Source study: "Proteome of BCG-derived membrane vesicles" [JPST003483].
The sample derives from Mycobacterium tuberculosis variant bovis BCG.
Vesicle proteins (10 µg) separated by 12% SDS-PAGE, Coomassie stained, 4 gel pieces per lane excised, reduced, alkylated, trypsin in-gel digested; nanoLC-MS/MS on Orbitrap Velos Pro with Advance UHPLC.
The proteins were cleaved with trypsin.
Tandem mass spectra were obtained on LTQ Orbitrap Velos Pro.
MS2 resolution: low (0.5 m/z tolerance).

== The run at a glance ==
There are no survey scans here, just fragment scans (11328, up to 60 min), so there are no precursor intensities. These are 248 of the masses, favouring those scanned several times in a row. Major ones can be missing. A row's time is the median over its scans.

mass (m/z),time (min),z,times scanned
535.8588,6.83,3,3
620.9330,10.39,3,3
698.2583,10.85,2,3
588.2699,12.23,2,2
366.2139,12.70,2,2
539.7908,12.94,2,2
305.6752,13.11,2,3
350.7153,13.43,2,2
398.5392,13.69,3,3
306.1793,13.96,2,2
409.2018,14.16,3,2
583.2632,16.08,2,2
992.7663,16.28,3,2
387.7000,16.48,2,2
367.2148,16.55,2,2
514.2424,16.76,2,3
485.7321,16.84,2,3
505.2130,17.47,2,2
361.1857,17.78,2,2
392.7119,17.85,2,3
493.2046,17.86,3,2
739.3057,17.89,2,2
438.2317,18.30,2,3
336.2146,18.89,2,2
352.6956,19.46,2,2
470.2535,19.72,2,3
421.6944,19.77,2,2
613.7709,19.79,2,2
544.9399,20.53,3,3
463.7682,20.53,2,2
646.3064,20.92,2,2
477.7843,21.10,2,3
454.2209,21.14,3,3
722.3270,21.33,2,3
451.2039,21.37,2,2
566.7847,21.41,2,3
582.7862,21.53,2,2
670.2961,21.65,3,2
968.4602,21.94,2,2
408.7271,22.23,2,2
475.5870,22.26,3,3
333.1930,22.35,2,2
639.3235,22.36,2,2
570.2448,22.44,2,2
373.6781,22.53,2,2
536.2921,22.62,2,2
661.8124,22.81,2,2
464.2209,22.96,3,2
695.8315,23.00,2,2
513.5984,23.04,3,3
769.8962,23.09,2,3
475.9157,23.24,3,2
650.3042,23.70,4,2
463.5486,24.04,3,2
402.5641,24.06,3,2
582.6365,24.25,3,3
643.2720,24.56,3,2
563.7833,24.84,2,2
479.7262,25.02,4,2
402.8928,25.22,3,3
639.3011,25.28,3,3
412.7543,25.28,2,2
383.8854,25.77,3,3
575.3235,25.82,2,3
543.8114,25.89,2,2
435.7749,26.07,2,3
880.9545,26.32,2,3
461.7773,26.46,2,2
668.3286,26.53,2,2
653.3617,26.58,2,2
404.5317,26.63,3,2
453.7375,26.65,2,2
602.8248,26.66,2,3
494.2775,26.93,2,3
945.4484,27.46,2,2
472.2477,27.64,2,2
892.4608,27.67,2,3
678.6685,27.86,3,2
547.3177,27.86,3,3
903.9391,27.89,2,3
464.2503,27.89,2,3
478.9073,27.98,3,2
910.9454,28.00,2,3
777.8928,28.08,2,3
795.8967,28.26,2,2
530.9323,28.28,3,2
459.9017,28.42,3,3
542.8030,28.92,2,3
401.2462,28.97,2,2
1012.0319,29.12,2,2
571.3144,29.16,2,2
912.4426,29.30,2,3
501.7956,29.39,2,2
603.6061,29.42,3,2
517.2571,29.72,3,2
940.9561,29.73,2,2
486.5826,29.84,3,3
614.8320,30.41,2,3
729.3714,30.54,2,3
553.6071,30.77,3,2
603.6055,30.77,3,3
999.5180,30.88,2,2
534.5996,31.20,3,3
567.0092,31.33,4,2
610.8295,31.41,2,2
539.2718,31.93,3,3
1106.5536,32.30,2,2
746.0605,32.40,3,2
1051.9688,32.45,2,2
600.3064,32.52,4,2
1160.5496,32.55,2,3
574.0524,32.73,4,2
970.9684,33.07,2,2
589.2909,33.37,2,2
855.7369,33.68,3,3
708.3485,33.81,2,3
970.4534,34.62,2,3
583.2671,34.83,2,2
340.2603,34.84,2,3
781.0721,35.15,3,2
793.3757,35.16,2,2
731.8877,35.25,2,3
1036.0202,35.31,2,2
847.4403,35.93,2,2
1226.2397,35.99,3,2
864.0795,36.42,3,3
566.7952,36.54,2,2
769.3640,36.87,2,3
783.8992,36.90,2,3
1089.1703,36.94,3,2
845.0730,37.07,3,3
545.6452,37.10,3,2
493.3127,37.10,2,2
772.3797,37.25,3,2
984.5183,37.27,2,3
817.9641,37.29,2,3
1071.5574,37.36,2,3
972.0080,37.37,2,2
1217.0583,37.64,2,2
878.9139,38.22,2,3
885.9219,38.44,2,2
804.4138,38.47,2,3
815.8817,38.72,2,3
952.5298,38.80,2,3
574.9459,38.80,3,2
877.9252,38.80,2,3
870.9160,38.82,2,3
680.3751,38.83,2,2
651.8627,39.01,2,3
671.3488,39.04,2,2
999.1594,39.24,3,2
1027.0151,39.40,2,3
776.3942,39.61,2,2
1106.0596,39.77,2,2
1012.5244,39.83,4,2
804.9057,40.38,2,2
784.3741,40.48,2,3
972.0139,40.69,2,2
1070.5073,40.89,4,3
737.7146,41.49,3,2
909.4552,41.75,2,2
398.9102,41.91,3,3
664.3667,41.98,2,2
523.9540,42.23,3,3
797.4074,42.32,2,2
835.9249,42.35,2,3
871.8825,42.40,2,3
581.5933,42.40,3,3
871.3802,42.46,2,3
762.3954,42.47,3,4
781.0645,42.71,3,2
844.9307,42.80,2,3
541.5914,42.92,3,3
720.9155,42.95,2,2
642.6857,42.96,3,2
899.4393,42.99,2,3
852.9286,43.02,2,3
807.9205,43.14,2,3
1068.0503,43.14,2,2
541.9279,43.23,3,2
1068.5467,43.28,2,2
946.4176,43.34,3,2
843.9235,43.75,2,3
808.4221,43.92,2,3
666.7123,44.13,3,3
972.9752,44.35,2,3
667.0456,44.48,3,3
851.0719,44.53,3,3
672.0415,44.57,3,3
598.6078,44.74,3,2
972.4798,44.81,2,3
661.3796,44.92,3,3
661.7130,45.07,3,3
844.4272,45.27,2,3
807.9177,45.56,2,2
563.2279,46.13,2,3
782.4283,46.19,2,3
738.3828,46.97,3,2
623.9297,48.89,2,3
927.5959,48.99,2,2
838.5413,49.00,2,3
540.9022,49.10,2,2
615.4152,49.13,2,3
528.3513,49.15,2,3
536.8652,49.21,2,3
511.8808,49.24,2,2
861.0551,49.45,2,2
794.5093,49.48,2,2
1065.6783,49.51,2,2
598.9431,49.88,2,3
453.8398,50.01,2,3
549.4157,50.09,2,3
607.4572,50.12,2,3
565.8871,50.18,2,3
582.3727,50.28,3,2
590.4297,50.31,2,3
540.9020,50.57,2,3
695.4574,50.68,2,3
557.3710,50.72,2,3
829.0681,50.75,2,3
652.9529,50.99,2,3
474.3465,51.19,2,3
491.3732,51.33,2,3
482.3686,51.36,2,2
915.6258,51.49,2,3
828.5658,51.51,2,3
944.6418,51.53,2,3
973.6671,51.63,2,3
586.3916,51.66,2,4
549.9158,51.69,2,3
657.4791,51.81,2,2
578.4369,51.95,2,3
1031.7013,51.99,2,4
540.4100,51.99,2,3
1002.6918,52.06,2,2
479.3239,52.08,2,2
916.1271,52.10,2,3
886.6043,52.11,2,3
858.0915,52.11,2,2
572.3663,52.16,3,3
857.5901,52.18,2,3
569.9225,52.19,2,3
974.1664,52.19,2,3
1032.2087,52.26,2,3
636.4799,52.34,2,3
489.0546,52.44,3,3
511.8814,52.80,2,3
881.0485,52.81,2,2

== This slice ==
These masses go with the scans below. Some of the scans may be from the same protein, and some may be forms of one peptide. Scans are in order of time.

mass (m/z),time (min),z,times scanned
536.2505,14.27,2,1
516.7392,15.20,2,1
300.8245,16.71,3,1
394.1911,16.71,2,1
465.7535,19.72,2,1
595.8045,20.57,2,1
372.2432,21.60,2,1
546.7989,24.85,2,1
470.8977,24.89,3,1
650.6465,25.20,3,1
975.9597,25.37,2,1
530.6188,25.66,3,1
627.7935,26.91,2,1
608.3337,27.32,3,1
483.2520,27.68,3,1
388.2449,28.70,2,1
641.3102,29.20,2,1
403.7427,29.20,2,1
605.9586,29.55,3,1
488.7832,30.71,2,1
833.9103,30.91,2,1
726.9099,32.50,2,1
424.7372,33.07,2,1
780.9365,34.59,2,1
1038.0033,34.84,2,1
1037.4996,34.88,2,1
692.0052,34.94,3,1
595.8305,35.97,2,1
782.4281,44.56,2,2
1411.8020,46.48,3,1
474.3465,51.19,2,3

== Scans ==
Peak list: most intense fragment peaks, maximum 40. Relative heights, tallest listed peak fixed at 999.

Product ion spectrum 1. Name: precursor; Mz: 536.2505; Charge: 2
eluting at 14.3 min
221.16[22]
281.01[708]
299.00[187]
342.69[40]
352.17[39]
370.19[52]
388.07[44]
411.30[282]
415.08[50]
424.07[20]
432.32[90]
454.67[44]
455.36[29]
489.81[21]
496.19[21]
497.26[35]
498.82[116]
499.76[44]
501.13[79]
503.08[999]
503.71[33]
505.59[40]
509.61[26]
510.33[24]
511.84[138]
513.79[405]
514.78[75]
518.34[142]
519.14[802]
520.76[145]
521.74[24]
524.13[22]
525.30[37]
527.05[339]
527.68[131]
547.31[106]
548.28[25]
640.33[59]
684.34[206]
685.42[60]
Fragment matches:
432.32  y4
547.31  y5 +D
684.34  y6 +H
342.69  y6(2+)
411.30  y7(2+) +H
525.30  b4
640.33  b5 +D
370.19  b3-H2O
497.26  a4
527.05  parent-H2O(2+)
548.28  y5 iso1
685.42  y6 iso1
Possible identities:
#1 YSHHDGVTR [0.99]
Source protein: Acetoacetate decarboxylase (A4S10_03686, A0A045I4Q2)

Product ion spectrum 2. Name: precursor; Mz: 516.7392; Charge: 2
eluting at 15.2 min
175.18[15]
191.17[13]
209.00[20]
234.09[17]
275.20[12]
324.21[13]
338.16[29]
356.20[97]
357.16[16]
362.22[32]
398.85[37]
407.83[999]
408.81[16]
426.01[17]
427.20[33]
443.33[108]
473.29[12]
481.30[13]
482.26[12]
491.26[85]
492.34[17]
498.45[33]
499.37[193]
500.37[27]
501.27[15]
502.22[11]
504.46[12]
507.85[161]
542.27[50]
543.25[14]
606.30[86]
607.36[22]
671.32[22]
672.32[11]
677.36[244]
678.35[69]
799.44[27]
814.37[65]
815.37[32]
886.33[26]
Fragment matches:
362.22  y4
491.26  y5 +E
606.30  y6 +D
677.36  y7 +A
814.37  y8 +H
407.83  y8(2+)
443.33  y9(2+) +A
356.20  b3 +FAH
427.20  b4 +A
542.27  b5 +D
671.32  b6 +E
799.44  b8 +GA
886.33  b9 +S
398.85  y8-H2O(2+)
338.16  b3-H2O
507.85  parent-H2O(2+)
357.16  b3 iso1
492.34  y5 iso1
543.25  b5 iso1
607.36  y6 iso1
672.32  b6 iso1
678.35  y7 iso1
815.37  y8 iso1
Possible identities:
#1 FAHADEGASK [0.99]
Source protein: 34 kDa antigenic protein homolog (Rv0954, P9WIR9)

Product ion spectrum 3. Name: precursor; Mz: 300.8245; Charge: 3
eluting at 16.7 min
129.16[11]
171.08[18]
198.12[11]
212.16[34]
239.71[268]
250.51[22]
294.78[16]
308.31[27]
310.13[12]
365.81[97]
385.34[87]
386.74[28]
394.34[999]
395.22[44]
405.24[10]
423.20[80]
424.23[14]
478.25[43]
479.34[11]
Fragment matches:
478.25  y4
239.71  y4(2+)
308.31  y5(2+) +H
365.81  y6(2+) +D
394.34  y7(2+) +G
423.20  b4
212.16  b4(2+)
385.34  y7-H2O(2+)
424.23  b4 iso1
479.34  y4 iso1
Possible identities:
#1 LGDHPYAK [0.99]
Source protein: Acetoacetate decarboxylase (A4S10_03686, A0A045I4Q2)

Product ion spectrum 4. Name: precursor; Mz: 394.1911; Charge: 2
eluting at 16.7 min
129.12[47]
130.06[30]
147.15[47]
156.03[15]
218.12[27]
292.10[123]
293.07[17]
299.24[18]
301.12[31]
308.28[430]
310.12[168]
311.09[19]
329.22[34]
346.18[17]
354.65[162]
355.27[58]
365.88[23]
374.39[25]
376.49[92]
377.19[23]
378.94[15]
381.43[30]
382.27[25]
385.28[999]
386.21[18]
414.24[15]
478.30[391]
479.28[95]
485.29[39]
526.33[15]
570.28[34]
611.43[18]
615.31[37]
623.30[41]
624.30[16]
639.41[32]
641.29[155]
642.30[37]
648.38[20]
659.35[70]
Against scan 3, the neutral mass is about 113.08 Da lighter. The peaks in common include scan 3's y4, y5(2+) and y6(2+). Moved by the same mass: scan 3's b4 to 310.12 (b3 here).
Fragment matches:
147.15  y1 +K
218.12  y2 +A
478.30  y4 +PY
615.31  y5 +H
308.28  y5(2+)
365.88  y6(2+) +D
310.12  b3 +GDH
570.28  b5 +PY
641.29  b6 +A
129.12  y1-H2O
292.10  b3-H2O
623.30  b6-H2O
385.28  parent-H2O(2+)
479.28  y4 iso1
624.30  b6-H2O iso1
642.30  b6 iso1
Possible identities:
#1 GDHPYAK [0.99]
Source protein: Acetoacetate decarboxylase (A4S10_03686, A0A045I4Q2)

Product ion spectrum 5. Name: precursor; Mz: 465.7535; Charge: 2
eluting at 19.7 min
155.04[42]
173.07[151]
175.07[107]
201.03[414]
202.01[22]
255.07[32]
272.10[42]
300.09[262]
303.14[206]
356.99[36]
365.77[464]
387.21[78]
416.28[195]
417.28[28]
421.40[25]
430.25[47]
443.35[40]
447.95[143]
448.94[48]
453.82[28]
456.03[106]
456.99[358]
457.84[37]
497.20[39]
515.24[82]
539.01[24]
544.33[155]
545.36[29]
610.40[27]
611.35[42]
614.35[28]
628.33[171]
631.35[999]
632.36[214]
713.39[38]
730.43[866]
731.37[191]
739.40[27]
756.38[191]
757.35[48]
Fragment matches:
175.07  y1 +R
303.14  y2 +Q
416.28  y3 +L
544.33  y4 +Q
631.35  y5 +S
730.43  y6 +V
365.77  y6(2+)
430.25  y7(2+) +E
201.03  b2 +AE
300.09  b3 +V
387.21  b4 +S
515.24  b5 +Q
628.33  b6 +L
756.38  b7 +Q
614.35  y5-NH3
713.39  y6-NH3
497.20  b5-H2O
610.40  b6-H2O
611.35  b6-NH3
739.40  b7-NH3
173.07  a2
272.10  a3
456.99  parent-H2O(2+)
417.28  y3 iso1
545.36  y4 iso1
632.36  y5 iso1
731.37  y6 iso1
757.35  b7 iso1
Possible identities:
#1 AEVSQLQR [0.99]
Source protein: TlpA family protein disulfide reductase (DSJ38_13760, A0AB73YNJ6)

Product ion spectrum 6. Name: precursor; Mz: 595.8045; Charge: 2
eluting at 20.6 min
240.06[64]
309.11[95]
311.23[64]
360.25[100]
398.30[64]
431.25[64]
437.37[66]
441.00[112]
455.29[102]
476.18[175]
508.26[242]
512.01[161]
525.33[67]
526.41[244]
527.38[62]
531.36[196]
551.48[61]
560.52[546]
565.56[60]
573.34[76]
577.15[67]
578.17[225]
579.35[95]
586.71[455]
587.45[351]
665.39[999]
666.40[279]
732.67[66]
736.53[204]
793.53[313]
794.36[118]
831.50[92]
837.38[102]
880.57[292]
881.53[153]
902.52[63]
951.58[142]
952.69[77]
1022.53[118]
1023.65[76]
Fragment matches: no assignments
Possible identities: none found

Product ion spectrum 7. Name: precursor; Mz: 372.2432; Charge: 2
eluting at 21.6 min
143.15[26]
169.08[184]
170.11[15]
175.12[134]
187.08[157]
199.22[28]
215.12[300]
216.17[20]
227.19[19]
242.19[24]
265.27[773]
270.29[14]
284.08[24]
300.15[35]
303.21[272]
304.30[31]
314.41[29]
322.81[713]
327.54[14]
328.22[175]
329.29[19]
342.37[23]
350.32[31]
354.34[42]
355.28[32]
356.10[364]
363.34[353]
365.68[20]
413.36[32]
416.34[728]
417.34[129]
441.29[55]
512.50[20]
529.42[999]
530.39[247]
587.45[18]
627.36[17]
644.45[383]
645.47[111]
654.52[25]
Fragment matches: no assignments
Possible identities: none found

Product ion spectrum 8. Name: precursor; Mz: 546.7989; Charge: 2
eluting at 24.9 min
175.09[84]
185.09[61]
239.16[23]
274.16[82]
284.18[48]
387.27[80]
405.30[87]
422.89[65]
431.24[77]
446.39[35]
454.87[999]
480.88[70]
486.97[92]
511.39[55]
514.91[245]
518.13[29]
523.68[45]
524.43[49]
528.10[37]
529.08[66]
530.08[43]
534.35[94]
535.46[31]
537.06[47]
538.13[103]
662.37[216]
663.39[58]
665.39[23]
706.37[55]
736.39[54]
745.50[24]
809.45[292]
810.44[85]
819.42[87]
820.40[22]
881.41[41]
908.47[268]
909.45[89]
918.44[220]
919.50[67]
Fragment matches:
175.09  y1 +R
274.16  y2 +V
387.27  y3 +L
534.35  y4 +M(+15.99)
662.37  y5 +Q
809.45  y6 +M(+15.99)
405.30  y6(2+)
908.47  y7 +V
454.87  y7(2+)
511.39  y8(2+) +I
185.09  b2 +AI
284.18  b3 +V
431.24  b4 +M(+15.99)
706.37  b6 +QM(+15.99)
819.42  b7 +L
918.44  b8 +V
538.13  parent-H2O(2+)
535.46  y4 iso1
663.39  y5 iso1
810.44  y6 iso1
820.40  b7 iso1
909.45  y7 iso1
919.50  b8 iso1
Possible identities:
#1 AIVM(+15.99)QM(+15.99)LVR [0.99]
Source protein: Acetoacetate decarboxylase (A4S10_03686, A0A045I4Q2)

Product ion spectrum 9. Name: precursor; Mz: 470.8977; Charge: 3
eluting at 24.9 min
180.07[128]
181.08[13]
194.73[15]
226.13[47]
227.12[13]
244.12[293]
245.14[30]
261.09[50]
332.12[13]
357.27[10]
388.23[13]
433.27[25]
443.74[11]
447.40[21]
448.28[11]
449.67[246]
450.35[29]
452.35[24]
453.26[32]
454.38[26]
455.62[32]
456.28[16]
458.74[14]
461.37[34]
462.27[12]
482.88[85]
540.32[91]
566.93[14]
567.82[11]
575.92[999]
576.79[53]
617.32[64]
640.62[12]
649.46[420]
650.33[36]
Fragment matches:
482.88  y8(2+)
540.32  y9(2+) +D
575.92  y10(2+) +A
649.46  y11(2+) +M(+15.99)
261.09  b2 +IM(+15.99)
244.12  b2-NH3
Possible identities:
#1 IM(+15.99)ADFNVTDGRR [0.90]
Source protein: Acetoacetate decarboxylase (A4S10_03686, A0A045I4Q2)

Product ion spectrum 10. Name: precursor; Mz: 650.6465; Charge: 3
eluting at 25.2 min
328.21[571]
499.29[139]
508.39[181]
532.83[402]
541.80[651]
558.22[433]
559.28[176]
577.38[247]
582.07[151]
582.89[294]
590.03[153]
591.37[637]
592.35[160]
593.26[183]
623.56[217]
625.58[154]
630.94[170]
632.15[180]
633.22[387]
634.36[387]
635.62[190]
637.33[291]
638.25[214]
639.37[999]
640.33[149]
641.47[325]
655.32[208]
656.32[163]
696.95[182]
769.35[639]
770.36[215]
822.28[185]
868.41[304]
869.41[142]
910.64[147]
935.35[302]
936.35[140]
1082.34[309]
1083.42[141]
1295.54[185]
Fragment matches:
558.22  y5
655.32  y6 +P
328.21  y6(2+)
769.35  y7 +N
868.41  y8 +V
508.39  y9(2+) +M(+15.99)
593.26  b4
822.28  b7 +GTA
935.35  b8 +I
1082.34  b9 +M(+15.99)
541.80  b9(2+)
591.37  b10(2+) +V
1295.54  b11 +N
696.95  b12(2+) +P
637.33  y6-H2O
499.29  y9-H2O(2+)
632.15  b5-H2O
532.83  b9-H2O(2+)
639.37  b11-H2O(2+)
559.28  y5 iso1
770.36  y7 iso1
869.41  y8 iso1
936.35  b8 iso1
1083.42  b9 iso1
Possible identities:
#1 YHEYGTAIM(+15.99)VNPPGTQR [0.90]
Source protein: Acetoacetate decarboxylase (A4S10_03686, A0A045I4Q2)

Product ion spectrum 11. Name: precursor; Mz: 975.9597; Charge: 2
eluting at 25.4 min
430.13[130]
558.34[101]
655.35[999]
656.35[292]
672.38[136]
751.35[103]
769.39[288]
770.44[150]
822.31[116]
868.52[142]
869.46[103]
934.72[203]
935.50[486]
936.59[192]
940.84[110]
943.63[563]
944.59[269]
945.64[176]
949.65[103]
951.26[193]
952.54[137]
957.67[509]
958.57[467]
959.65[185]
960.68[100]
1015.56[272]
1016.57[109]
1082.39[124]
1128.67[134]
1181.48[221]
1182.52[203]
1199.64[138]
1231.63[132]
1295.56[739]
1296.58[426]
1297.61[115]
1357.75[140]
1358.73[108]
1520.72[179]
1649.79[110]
Fragment matches:
558.34  y5
655.35  y6 +P
769.39  y7 +N
868.52  y8 +V
1015.56  y9 +M(+15.99)
1128.67  y10 +I
1199.64  y11 +A
1357.75  y13 +GT
1520.72  y14 +Y
1649.79  y15 +E
430.13  b3 +YHE
751.35  b6 +YGT
822.31  b7 +A
935.50  b8 +I
1082.39  b9 +M(+15.99)
1181.48  b10 +V
1295.56  b11 +N
656.35  y6 iso1
770.44  y7 iso1
936.59  b8 iso1
1016.57  y9 iso1
1182.52  b10 iso1
1296.58  b11 iso1
1358.73  y13 iso1
Possible identities:
#1 YHEYGTAIM(+15.99)VNPPGTQR as its M+1 isotope [0.99]
Source protein: Acetoacetate decarboxylase (A4S10_03686, A0A045I4Q2)

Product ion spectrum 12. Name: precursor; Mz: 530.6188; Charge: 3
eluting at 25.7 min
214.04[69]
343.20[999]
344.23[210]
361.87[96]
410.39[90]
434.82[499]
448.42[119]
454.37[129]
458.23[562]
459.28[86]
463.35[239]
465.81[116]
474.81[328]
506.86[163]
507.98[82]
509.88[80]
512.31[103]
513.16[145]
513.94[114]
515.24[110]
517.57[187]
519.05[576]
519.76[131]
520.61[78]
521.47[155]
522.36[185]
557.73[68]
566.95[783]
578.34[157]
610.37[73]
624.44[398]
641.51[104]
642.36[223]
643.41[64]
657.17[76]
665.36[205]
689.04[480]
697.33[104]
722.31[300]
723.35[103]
Fragment matches:
343.20  y3 +PAR
458.23  y4 +D
642.36  y6 +LA
434.82  y8(2+) +PE
463.35  y9(2+) +G
506.86  y10(2+) +S
689.04  y14(2+)
214.04  b2 +GR
578.34  b6
665.36  b7 +S
722.31  b8 +G
361.87  b8(2+)
410.39  b9(2+) +P
474.81  b10(2+) +E
566.95  b12(2+) +LA
624.44  b13(2+) +D
454.37  y9-H2O(2+)
465.81  b10-H2O(2+)
522.36  b11-H2O(2+)
557.73  b12-H2O(2+)
459.28  y4 iso1
643.41  y6 iso1
723.35  b8 iso1
Possible identities:
#1 GRPGPLSGPELADPAR [0.99]
Source protein: TlpA family protein disulfide reductase (DSJ38_13760, A0AB73YNJ6)

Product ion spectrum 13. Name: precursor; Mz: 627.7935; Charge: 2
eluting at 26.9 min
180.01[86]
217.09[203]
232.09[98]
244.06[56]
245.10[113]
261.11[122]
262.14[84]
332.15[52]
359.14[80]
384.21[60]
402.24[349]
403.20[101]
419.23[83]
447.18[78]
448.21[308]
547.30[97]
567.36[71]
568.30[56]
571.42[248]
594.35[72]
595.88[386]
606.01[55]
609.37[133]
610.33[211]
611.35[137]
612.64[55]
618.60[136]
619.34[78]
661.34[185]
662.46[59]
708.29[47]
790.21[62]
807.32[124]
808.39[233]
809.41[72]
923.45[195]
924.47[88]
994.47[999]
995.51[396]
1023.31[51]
Fragment matches:
232.09  y2 +GR
448.21  y4 +TD
547.30  y5 +V
661.34  y6 +N
808.39  y7 +F
923.45  y8 +D
994.47  y9 +A
571.42  y10(2+) +M(+15.99)
261.11  b2 +IM(+15.99)
332.15  b3 +A
447.18  b4 +D
594.35  b5 +F
708.29  b6 +N
807.32  b7 +V
1023.31  b9 +TD
244.06  b2-NH3
419.23  a4
618.60  parent-H2O(2+)
662.46  y6 iso1
809.41  y7 iso1
924.47  y8 iso1
995.51  y9 iso1
Possible identities:
#1 IM(+15.99)ADFNVTDGR [0.99]
Source protein: Acetoacetate decarboxylase (A4S10_03686, A0A045I4Q2)

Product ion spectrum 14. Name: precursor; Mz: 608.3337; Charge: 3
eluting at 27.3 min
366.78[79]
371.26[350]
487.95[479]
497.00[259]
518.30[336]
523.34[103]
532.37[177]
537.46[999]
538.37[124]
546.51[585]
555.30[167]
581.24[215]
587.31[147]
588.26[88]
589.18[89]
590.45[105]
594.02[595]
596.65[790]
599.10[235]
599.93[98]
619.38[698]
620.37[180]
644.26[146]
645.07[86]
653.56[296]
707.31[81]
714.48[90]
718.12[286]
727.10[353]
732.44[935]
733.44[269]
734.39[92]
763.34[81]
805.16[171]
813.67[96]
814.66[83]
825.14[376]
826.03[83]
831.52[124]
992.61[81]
Fragment matches:
371.26  y3 +PVR
518.30  y4 +M(+15.99)
619.38  y5 +T
732.44  y6 +L
366.78  y6(2+)
831.52  y7 +V
587.31  y11(2+)
763.34  b7
992.61  b10 +AGT
497.00  b10(2+)
546.51  b11(2+) +V
653.56  b13(2+) +LT
727.10  b14(2+) +M(+15.99)
825.14  b16(2+) +PV
487.95  b10-H2O(2+)
594.02  b12-H2O(2+)
718.12  b14-H2O(2+)
620.37  y5 iso1
733.44  y6 iso1
Possible identities:
#1 PVSQHTIAGTVLTM(+15.99)PVR [0.99]
Source protein: Acetoacetate decarboxylase (A4S10_03686, A0A045I4Q2)

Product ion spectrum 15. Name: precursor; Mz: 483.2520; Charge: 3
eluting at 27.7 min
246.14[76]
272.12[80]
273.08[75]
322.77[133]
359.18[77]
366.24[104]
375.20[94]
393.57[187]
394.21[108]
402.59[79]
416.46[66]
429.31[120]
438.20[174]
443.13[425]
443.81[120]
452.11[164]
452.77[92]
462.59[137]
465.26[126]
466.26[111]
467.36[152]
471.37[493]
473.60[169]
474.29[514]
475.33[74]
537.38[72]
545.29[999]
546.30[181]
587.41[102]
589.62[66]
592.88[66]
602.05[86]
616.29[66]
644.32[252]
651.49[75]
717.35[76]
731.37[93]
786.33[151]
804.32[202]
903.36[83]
Fragment matches:
545.29  y4
616.29  y5 +A
717.35  y6 +T
804.32  y7 +S
402.59  y7(2+)
467.36  y8(2+) +E
644.32  b6
322.77  b6(2+)
731.37  b7 +S
366.24  b7(2+)
903.36  b9 +TA
452.11  b9(2+)
443.13  b9-H2O(2+)
546.30  y4 iso1
Possible identities:
#1 IAC(+71.04)VGESTADRVR [0.40]
#2 SLIDC(+57.02)QVAAMALR [0.10]
#3 another sequence or form [0.50]
More than one sequence is compatible with the scan.
Source protein: Uroporphyrin-III C-methyltransferase (ERS007679_03952, A0A655J8S3), if the peptide is right

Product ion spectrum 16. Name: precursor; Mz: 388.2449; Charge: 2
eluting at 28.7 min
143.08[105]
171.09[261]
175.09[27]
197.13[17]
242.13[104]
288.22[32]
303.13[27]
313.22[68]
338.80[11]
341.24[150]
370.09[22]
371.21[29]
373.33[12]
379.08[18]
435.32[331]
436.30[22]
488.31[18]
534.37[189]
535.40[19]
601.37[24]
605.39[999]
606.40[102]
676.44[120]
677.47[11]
Fragment matches:
175.09  y1 +R
288.22  y2 +L
435.32  y3 +F
534.37  y4 +V
605.39  y5 +A
303.13  y5(2+)
676.44  y6 +A
171.09  b2 +VA
242.13  b3 +A
341.24  b4 +V
488.31  b5 +F
601.37  b6 +L
143.08  a2
313.22  a4
436.30  y3 iso1
535.40  y4 iso1
606.40  y5 iso1
677.47  y6 iso1
Possible identities:
#1 VAAVFLR [0.99]
Source protein: TlpA family protein disulfide reductase (DSJ38_13760, A0AB73YNJ6)

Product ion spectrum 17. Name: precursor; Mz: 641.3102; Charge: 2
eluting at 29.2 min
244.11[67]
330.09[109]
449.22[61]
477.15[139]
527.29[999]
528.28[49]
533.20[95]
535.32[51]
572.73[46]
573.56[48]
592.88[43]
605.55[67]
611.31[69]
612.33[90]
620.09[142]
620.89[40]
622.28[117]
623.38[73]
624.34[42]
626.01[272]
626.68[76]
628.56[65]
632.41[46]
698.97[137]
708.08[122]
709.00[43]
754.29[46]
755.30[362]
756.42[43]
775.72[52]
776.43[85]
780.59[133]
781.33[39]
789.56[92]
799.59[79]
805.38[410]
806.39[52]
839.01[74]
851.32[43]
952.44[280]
Fragment matches:
527.29  y5
805.38  y7 +YD
952.44  y8 +F
533.20  y9(2+) +I
330.09  b3 +TDI
477.15  b4 +F
755.30  b6 +YD
244.11  y2-H2O
622.28  b5-H2O
449.22  a4
612.33  a5
632.41  parent-H2O(2+)
528.28  y5 iso1
756.42  b6 iso1
806.39  y7 iso1
Possible identities:
#1 TDIFYDPPASR [0.90]
Source protein: TlpA family protein disulfide reductase (DSJ38_13760, A0AB73YNJ6)

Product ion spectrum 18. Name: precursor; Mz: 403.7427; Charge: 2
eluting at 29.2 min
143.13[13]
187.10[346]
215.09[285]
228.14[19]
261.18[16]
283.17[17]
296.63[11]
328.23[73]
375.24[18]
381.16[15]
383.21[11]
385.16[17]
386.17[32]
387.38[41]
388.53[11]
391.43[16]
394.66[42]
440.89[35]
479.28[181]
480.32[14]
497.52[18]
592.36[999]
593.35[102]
Fragment matches:
261.18  y3 +GGK
479.28  y5 +AF
592.36  y6 +I
215.09  b2 +TL
328.23  b3 +I
187.10  a2
394.66  parent-H2O(2+)
480.32  y5 iso1
593.35  y6 iso1
Possible identities:
#1 TLIAFGGK [0.90]
Source protein: TlpA family protein disulfide reductase (DSJ38_13760, A0AB73YNJ6)

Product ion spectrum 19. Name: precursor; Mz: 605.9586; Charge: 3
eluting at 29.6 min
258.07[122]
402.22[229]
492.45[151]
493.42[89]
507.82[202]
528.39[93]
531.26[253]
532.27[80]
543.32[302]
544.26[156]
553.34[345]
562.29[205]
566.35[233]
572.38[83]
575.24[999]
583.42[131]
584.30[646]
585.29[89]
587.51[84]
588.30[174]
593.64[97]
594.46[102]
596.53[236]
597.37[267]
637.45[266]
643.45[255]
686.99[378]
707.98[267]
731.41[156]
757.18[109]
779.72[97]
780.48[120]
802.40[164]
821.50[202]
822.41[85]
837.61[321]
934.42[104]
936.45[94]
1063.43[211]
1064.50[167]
Fragment matches:
402.22  y3 +VQR
531.26  y4 +E
731.41  y6 +EA
802.40  y7 +A
637.45  y11(2+)
686.99  y12(2+) +V
837.61  y14(2+) +DW
258.07  b3 +AAD
507.82  b9(2+)
643.45  b12(2+) +AEA
707.98  b13(2+) +E
821.50  b15(2+) +VQ
584.30  y5-H2O
543.32  b10(2+) or b5
532.27  y4 iso1
Possible identities:
#1 AADWVDRAEAEAEVQR [0.99]
Source protein: Inorganic pyrophosphatase (ppa, P9WI55)

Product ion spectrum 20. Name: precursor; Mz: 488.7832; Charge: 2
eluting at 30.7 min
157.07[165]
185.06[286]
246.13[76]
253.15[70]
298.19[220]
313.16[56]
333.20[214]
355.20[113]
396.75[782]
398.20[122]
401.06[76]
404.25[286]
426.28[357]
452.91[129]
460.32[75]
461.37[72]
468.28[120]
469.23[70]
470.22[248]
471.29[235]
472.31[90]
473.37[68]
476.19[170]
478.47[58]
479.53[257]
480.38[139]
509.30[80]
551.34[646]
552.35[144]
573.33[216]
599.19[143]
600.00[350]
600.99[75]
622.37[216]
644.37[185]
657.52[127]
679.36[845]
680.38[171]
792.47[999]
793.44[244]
Fragment matches:
246.13  y2 +AR
333.20  y3 +S
404.25  y4 +A
551.34  y5 +F
622.37  y6 +A
679.36  y7 +G
792.47  y8 +L
396.75  y8(2+)
185.06  b2 +AI
298.19  b3 +L
355.20  b4 +G
426.28  b5 +A
573.33  b6 +F
644.37  b7 +A
157.07  y1-H2O or a2
552.35  y5 iso1
680.38  y7 iso1
793.44  y8 iso1
Possible identities:
#1 AILGAFASAR [0.99]
Source protein: Probable arabinosyltransferase B (embB, P9WNL7)

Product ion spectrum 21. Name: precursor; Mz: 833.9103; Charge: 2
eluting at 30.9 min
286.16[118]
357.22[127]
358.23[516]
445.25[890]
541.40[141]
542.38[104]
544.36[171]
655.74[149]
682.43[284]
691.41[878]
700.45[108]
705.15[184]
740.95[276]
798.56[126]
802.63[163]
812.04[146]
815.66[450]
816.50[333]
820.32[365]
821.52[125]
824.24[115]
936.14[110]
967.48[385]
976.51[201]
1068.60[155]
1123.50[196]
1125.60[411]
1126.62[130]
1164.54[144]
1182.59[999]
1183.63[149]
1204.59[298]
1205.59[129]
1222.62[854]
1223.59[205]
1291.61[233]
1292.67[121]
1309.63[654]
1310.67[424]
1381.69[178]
Fragment matches:
358.23  y4
445.25  y5 +S
544.36  y6 +V
691.41  y7 +F
820.32  y8 +E
967.48  y9 +F
1068.60  y10 +T
1125.60  y11 +G
1182.59  y12 +G
1310.67  y13 +Q
1381.69  y14 +A
740.95  y15(2+) +V
286.16  b3 +DAV
357.22  b4 +A
700.45  b8
976.51  b10 +FE
1123.50  b11 +F
1222.62  b12 +V
1309.63  b13 +S
1164.54  y12-H2O
1204.59  b12-H2O
1291.61  b13-H2O
682.43  b8-H2O or y14-H2O(2+)
821.52  y8 iso1
1126.62  y11 iso1
1183.63  y12 iso1
1223.59  b12 iso1
Possible identities:
#1 DAVAQGGTFEFVSPGGK [0.99]
Source protein: TlpA family protein disulfide reductase (DSJ38_13760, A0AB73YNJ6)

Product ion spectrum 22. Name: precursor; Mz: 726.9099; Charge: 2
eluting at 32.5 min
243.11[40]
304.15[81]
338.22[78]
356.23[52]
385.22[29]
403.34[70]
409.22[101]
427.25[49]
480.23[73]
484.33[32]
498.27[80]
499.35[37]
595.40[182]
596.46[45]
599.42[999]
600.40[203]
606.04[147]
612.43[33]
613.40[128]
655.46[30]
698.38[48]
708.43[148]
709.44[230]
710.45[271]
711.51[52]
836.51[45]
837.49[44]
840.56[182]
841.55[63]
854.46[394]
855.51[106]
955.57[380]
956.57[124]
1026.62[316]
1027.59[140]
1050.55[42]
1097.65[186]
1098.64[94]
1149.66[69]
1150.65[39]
Fragment matches:
304.15  y2 +ER
403.34  y3 +V
599.42  y5 +PV
840.56  y7 +LQ
955.57  y8 +D
1026.62  y9 +A
1097.65  y10 +A
606.04  y11(2+) +L
243.11  b2 +EL
356.23  b3 +L
427.25  b4 +A
498.27  b5 +A
613.40  b6 +D
854.46  b8 +LQ
1050.55  b10 +PV
1149.66  b11 +V
385.22  y3-H2O
484.33  y4-H2O
709.44  y6-H2O
710.45  y6-NH3
338.22  b3-H2O
409.22  b4-H2O
480.23  b5-H2O
595.40  b6-H2O
708.43  b7-H2O
836.51  b8-H2O
698.38  a7
596.46  b6-H2O iso1
600.40  y5 iso1
711.51  y6-NH3 iso1
841.55  y7 iso1
855.51  b8 iso1
956.57  y8 iso1
1027.59  y9 iso1
1098.64  y10 iso1
1150.65  b11 iso1
Possible identities:
#1 ELLAADLQPVVER [0.99]
Source protein: TlpA family protein disulfide reductase (DSJ38_13760, A0AB73YNJ6)

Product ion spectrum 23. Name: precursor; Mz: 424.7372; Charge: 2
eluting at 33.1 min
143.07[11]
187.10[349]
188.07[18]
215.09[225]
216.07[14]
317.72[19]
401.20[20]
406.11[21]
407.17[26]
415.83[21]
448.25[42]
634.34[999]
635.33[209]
Fragment matches:
448.25  y4
634.34  y5 +W
215.09  b2 +TI
401.20  b3 +W
187.10  a2
415.83  parent-H2O(2+)
635.33  y5 iso1
Possible identities:
#1 TIWGFPK [0.90]
Source protein: Acetoacetate decarboxylase (A4S10_03686, A0A045I4Q2)

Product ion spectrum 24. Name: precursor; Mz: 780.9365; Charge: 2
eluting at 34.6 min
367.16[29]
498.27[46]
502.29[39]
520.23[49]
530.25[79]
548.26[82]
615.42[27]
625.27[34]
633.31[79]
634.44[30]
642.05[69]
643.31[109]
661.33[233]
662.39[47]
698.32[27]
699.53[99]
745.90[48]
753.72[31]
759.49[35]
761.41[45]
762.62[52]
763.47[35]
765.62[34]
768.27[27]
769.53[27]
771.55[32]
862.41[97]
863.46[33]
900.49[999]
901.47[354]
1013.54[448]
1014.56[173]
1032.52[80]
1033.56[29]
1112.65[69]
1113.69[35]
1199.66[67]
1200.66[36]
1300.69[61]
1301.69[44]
Fragment matches:
502.29  y4
615.42  y5 +L
900.49  y8 +PST
1013.54  y9 +I
1112.65  y10 +V
1199.66  y11 +S
1300.69  y12 +T
699.53  y13(2+) +P
548.26  b5
661.33  b6 +I
698.32  y6-H2O
530.25  b5-H2O
643.31  b6-H2O
520.23  a5
633.31  a6
662.39  b6 iso1
901.47  y8 iso1
1014.56  y9 iso1
1113.69  y10 iso1
1200.66  y11 iso1
1301.69  y12 iso1
Possible identities:
#1 YPTSVIPSTLVLDR [0.99]
Source protein: TlpA family protein disulfide reductase (DSJ38_13760, A0AB73YNJ6)

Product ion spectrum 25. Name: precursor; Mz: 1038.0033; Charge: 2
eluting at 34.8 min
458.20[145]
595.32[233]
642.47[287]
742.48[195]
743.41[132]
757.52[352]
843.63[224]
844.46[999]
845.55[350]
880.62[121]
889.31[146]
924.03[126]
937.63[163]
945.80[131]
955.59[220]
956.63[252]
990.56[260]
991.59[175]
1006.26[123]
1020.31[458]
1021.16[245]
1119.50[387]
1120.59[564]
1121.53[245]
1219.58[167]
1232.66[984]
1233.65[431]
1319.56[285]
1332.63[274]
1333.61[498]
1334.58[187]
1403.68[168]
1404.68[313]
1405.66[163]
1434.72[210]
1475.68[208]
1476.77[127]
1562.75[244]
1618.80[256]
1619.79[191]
Fragment matches: no assignments
Possible identities: not identified

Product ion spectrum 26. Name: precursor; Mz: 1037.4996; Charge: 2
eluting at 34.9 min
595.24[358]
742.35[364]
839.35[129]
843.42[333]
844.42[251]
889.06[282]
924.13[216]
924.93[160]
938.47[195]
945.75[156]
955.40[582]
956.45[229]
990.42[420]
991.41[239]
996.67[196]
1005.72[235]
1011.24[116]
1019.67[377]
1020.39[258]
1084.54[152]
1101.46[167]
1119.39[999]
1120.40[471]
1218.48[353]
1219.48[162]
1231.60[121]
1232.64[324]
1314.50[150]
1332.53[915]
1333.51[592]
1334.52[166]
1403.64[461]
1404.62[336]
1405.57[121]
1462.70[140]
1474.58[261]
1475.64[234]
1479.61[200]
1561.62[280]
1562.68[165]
Fragment matches:
595.24  y6
843.42  y8 +TF
990.42  y9 +M(+15.99)
1119.39  y10 +E
1218.48  y11 +V
1332.53  y12 +N
1403.64  y13 +A
1474.58  y14 +A
1561.62  y15 +S
889.06  y17(2+) +SQ
955.40  b10
1084.54  b11 +E
1231.60  b12 +M(+15.99)
1479.61  b14 +TF
1101.46  y10-H2O
839.35  b9-NH3
938.47  b10-NH3
1462.70  b14-NH3
742.35  b8 or y7
1314.50  y12-H2O or b13-H2O
956.45  b10 iso1
991.41  y9 iso1
1120.40  y10 iso1
1219.48  y11 iso1
1333.51  y12 iso1
1404.62  y13 iso1
1475.64  y14 iso1
1562.68  y15 iso1
Possible identities:
#1 ALLSQSAANVEM(+15.99)TFGDGHPI [0.99]
Source protein: Acetoacetate decarboxylase (A4S10_03686, A0A045I4Q2)

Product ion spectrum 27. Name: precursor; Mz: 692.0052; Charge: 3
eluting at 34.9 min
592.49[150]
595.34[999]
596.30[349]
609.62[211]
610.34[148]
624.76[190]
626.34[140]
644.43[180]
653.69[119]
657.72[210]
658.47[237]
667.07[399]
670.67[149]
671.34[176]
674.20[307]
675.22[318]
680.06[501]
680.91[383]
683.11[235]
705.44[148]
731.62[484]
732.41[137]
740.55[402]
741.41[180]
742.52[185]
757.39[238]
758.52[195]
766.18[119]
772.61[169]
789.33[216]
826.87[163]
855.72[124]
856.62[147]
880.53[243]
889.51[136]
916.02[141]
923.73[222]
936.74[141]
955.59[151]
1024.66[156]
Fragment matches:
595.34  y6
671.34  b7
856.62  b9 +AN
955.59  b10 +V
740.55  b14(2+)
923.73  b18(2+)
731.62  b14-H2O(2+)
667.07  y12(2+) or b13(2+)
742.52  b8 or y7
596.30  y6 iso1
Possible identities:
#1 ALLSQSAANVEM(+15.99)TFGDGHPI [0.90]
Source protein: Acetoacetate decarboxylase (A4S10_03686, A0A045I4Q2)

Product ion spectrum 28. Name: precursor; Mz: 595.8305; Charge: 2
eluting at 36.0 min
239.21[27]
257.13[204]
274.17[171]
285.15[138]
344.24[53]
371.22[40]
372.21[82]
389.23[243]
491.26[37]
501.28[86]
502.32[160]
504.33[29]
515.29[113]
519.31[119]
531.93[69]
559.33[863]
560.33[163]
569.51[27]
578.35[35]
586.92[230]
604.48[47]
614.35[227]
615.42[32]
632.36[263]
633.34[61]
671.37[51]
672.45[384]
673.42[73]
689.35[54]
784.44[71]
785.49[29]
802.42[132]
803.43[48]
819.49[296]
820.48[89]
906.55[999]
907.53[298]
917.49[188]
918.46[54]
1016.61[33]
Fragment matches:
274.17  y2 +VR
389.23  y3 +D
502.32  y4 +I
559.33  y5 +G
672.45  y6 +L
819.49  y7 +F
906.55  y8 +S
531.93  y10(2+) +GV
285.15  b4
372.21  b5 +S
519.31  b6 +F
632.36  b7 +L
689.35  b8 +G
802.42  b9 +I
917.49  b10 +D
1016.61  b11 +V
371.22  y3-H2O
501.28  b6-H2O
614.35  b7-H2O
671.37  b8-H2O
784.44  b9-H2O
344.24  a5
491.26  a6
257.13  a4 or y2-NH3
586.92  parent-H2O(2+)
560.33  y5 iso1
615.42  b7-H2O iso1
633.34  b7 iso1
673.42  y6 iso1
785.49  b9-H2O iso1
803.43  b9 iso1
820.48  y7 iso1
907.53  y8 iso1
918.46  b10 iso1
Possible identities:
#1 GAGVSFLGIDVR [0.99]
Source protein: TlpA family protein disulfide reductase (DSJ38_13760, A0AB73YNJ6)

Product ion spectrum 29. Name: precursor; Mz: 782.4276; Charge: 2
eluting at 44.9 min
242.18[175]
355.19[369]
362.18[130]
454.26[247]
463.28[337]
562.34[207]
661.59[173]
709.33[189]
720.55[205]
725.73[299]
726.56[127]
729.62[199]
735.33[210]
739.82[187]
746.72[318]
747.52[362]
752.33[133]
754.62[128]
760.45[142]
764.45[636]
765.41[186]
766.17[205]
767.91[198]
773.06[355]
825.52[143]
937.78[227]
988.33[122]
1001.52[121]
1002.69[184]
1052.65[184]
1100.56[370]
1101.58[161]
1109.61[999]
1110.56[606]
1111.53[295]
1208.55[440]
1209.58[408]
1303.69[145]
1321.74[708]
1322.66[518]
Fragment matches: no assignments
Possible identities: unknown

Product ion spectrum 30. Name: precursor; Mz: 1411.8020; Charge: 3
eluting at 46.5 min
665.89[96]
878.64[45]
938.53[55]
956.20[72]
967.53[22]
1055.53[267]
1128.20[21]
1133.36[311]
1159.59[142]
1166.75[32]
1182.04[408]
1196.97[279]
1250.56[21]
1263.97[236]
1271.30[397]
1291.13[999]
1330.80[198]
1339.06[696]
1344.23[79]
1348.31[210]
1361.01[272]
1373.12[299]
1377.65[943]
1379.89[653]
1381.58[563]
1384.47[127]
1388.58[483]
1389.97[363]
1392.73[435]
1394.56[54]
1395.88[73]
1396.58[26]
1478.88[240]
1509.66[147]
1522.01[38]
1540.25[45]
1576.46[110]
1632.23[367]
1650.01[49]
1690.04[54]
Fragment matches: no assignments
Possible identities: not identified

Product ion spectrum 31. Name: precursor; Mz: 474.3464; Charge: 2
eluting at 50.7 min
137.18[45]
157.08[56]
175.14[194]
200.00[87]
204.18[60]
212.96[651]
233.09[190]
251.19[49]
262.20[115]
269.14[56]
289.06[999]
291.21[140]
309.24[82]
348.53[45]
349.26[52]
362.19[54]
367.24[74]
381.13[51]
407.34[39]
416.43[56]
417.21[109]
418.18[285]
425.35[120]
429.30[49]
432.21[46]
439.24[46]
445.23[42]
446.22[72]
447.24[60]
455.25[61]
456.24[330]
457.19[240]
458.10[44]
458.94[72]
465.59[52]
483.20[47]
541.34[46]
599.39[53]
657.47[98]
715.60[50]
Fragment matches: no assignments
Possible identities: no reliable match

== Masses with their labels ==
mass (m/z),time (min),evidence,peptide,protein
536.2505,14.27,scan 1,YSHHDGVTR,Acetoacetate decarboxylase (A0A045I4Q2)
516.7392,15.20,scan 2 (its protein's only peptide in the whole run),FAHADEGASK,Rv0954 (rests on one peptide)
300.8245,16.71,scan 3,LGDHPYAK,Acetoacetate decarboxylase (A0A045I4Q2)
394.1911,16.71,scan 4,GDHPYAK,Acetoacetate decarboxylase (A0A045I4Q2)
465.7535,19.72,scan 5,AEVSQLQR,TlpA family protein disulfide reductase (A0AB73YNJ6)
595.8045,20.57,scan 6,unknown,-
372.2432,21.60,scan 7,unknown,-
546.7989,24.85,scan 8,AIVM(+15.99)QM(+15.99)LVR,Acetoacetate decarboxylase (A0A045I4Q2)
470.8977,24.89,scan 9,IM(+15.99)ADFNVTDGRR,Acetoacetate decarboxylase (A0A045I4Q2)
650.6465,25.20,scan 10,YHEYGTAIM(+15.99)VNPPGTQR,Acetoacetate decarboxylase (A0A045I4Q2)
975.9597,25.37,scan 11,YHEYGTAIM(+15.99)VNPPGTQR as its M+1 isotope,Acetoacetate decarboxylase (A0A045I4Q2)
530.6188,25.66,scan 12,GRPGPLSGPELADPAR,TlpA family protein disulfide reductase (A0AB73YNJ6)
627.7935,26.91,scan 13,IM(+15.99)ADFNVTDGR,Acetoacetate decarboxylase (A0A045I4Q2)
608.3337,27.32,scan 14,PVSQHTIAGTVLTM(+15.99)PVR,Acetoacetate decarboxylase (A0A045I4Q2)
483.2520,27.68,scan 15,IAC(+71.04)VGESTADRVR (only a guess),"Uroporphyrin-III C-methyltransferase (A0A655J8S3), if the peptide is right"
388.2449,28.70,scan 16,VAAVFLR,TlpA family protein disulfide reductase (A0AB73YNJ6)
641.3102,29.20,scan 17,TDIFYDPPASR,TlpA family protein disulfide reductase (A0AB73YNJ6)
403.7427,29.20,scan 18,TLIAFGGK,TlpA family protein disulfide reductase (A0AB73YNJ6)
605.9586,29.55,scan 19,AADWVDRAEAEAEVQR,ppa
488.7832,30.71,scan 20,AILGAFASAR,embB
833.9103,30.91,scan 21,DAVAQGGTFEFVSPGGK,TlpA family protein disulfide reductase (A0AB73YNJ6)
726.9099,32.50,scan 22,ELLAADLQPVVER,TlpA family protein disulfide reductase (A0AB73YNJ6)
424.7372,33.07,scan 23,TIWGFPK,Acetoacetate decarboxylase (A0A045I4Q2)
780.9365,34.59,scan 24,YPTSVIPSTLVLDR,TlpA family protein disulfide reductase (A0AB73YNJ6)
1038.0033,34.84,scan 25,unknown,-
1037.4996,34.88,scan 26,ALLSQSAANVEM(+15.99)TFGDGHPI,Acetoacetate decarboxylase (A0A045I4Q2)
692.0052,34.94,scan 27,ALLSQSAANVEM(+15.99)TFGDGHPI,Acetoacetate decarboxylase (A0A045I4Q2)
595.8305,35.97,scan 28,GAGVSFLGIDVR,TlpA family protein disulfide reductase (A0AB73YNJ6)
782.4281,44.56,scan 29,unknown,-
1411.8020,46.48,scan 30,unknown,-
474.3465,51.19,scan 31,unknown,-

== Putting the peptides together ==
- Scans 1, 3, 4, 8, 9, 10, 11, 13, 14, 23, 26 and 27: 10 peptides of Acetoacetate decarboxylase (A4S10_03686, A0A045I4Q2). These scans cover residues 2-18, 55-63, 72-88, 117-135, 169-177, 199-206 and 217-236 of its 236 residues.
- Scans 5, 12, 16, 17, 18, 21, 22, 24 and 28: 9 peptides of TlpA family protein disulfide reductase (DSJ38_13760, A0AB73YNJ6). These scans cover residues 35-78, 104-111, 118-129, 157-178 and 182-201 of its 216 residues.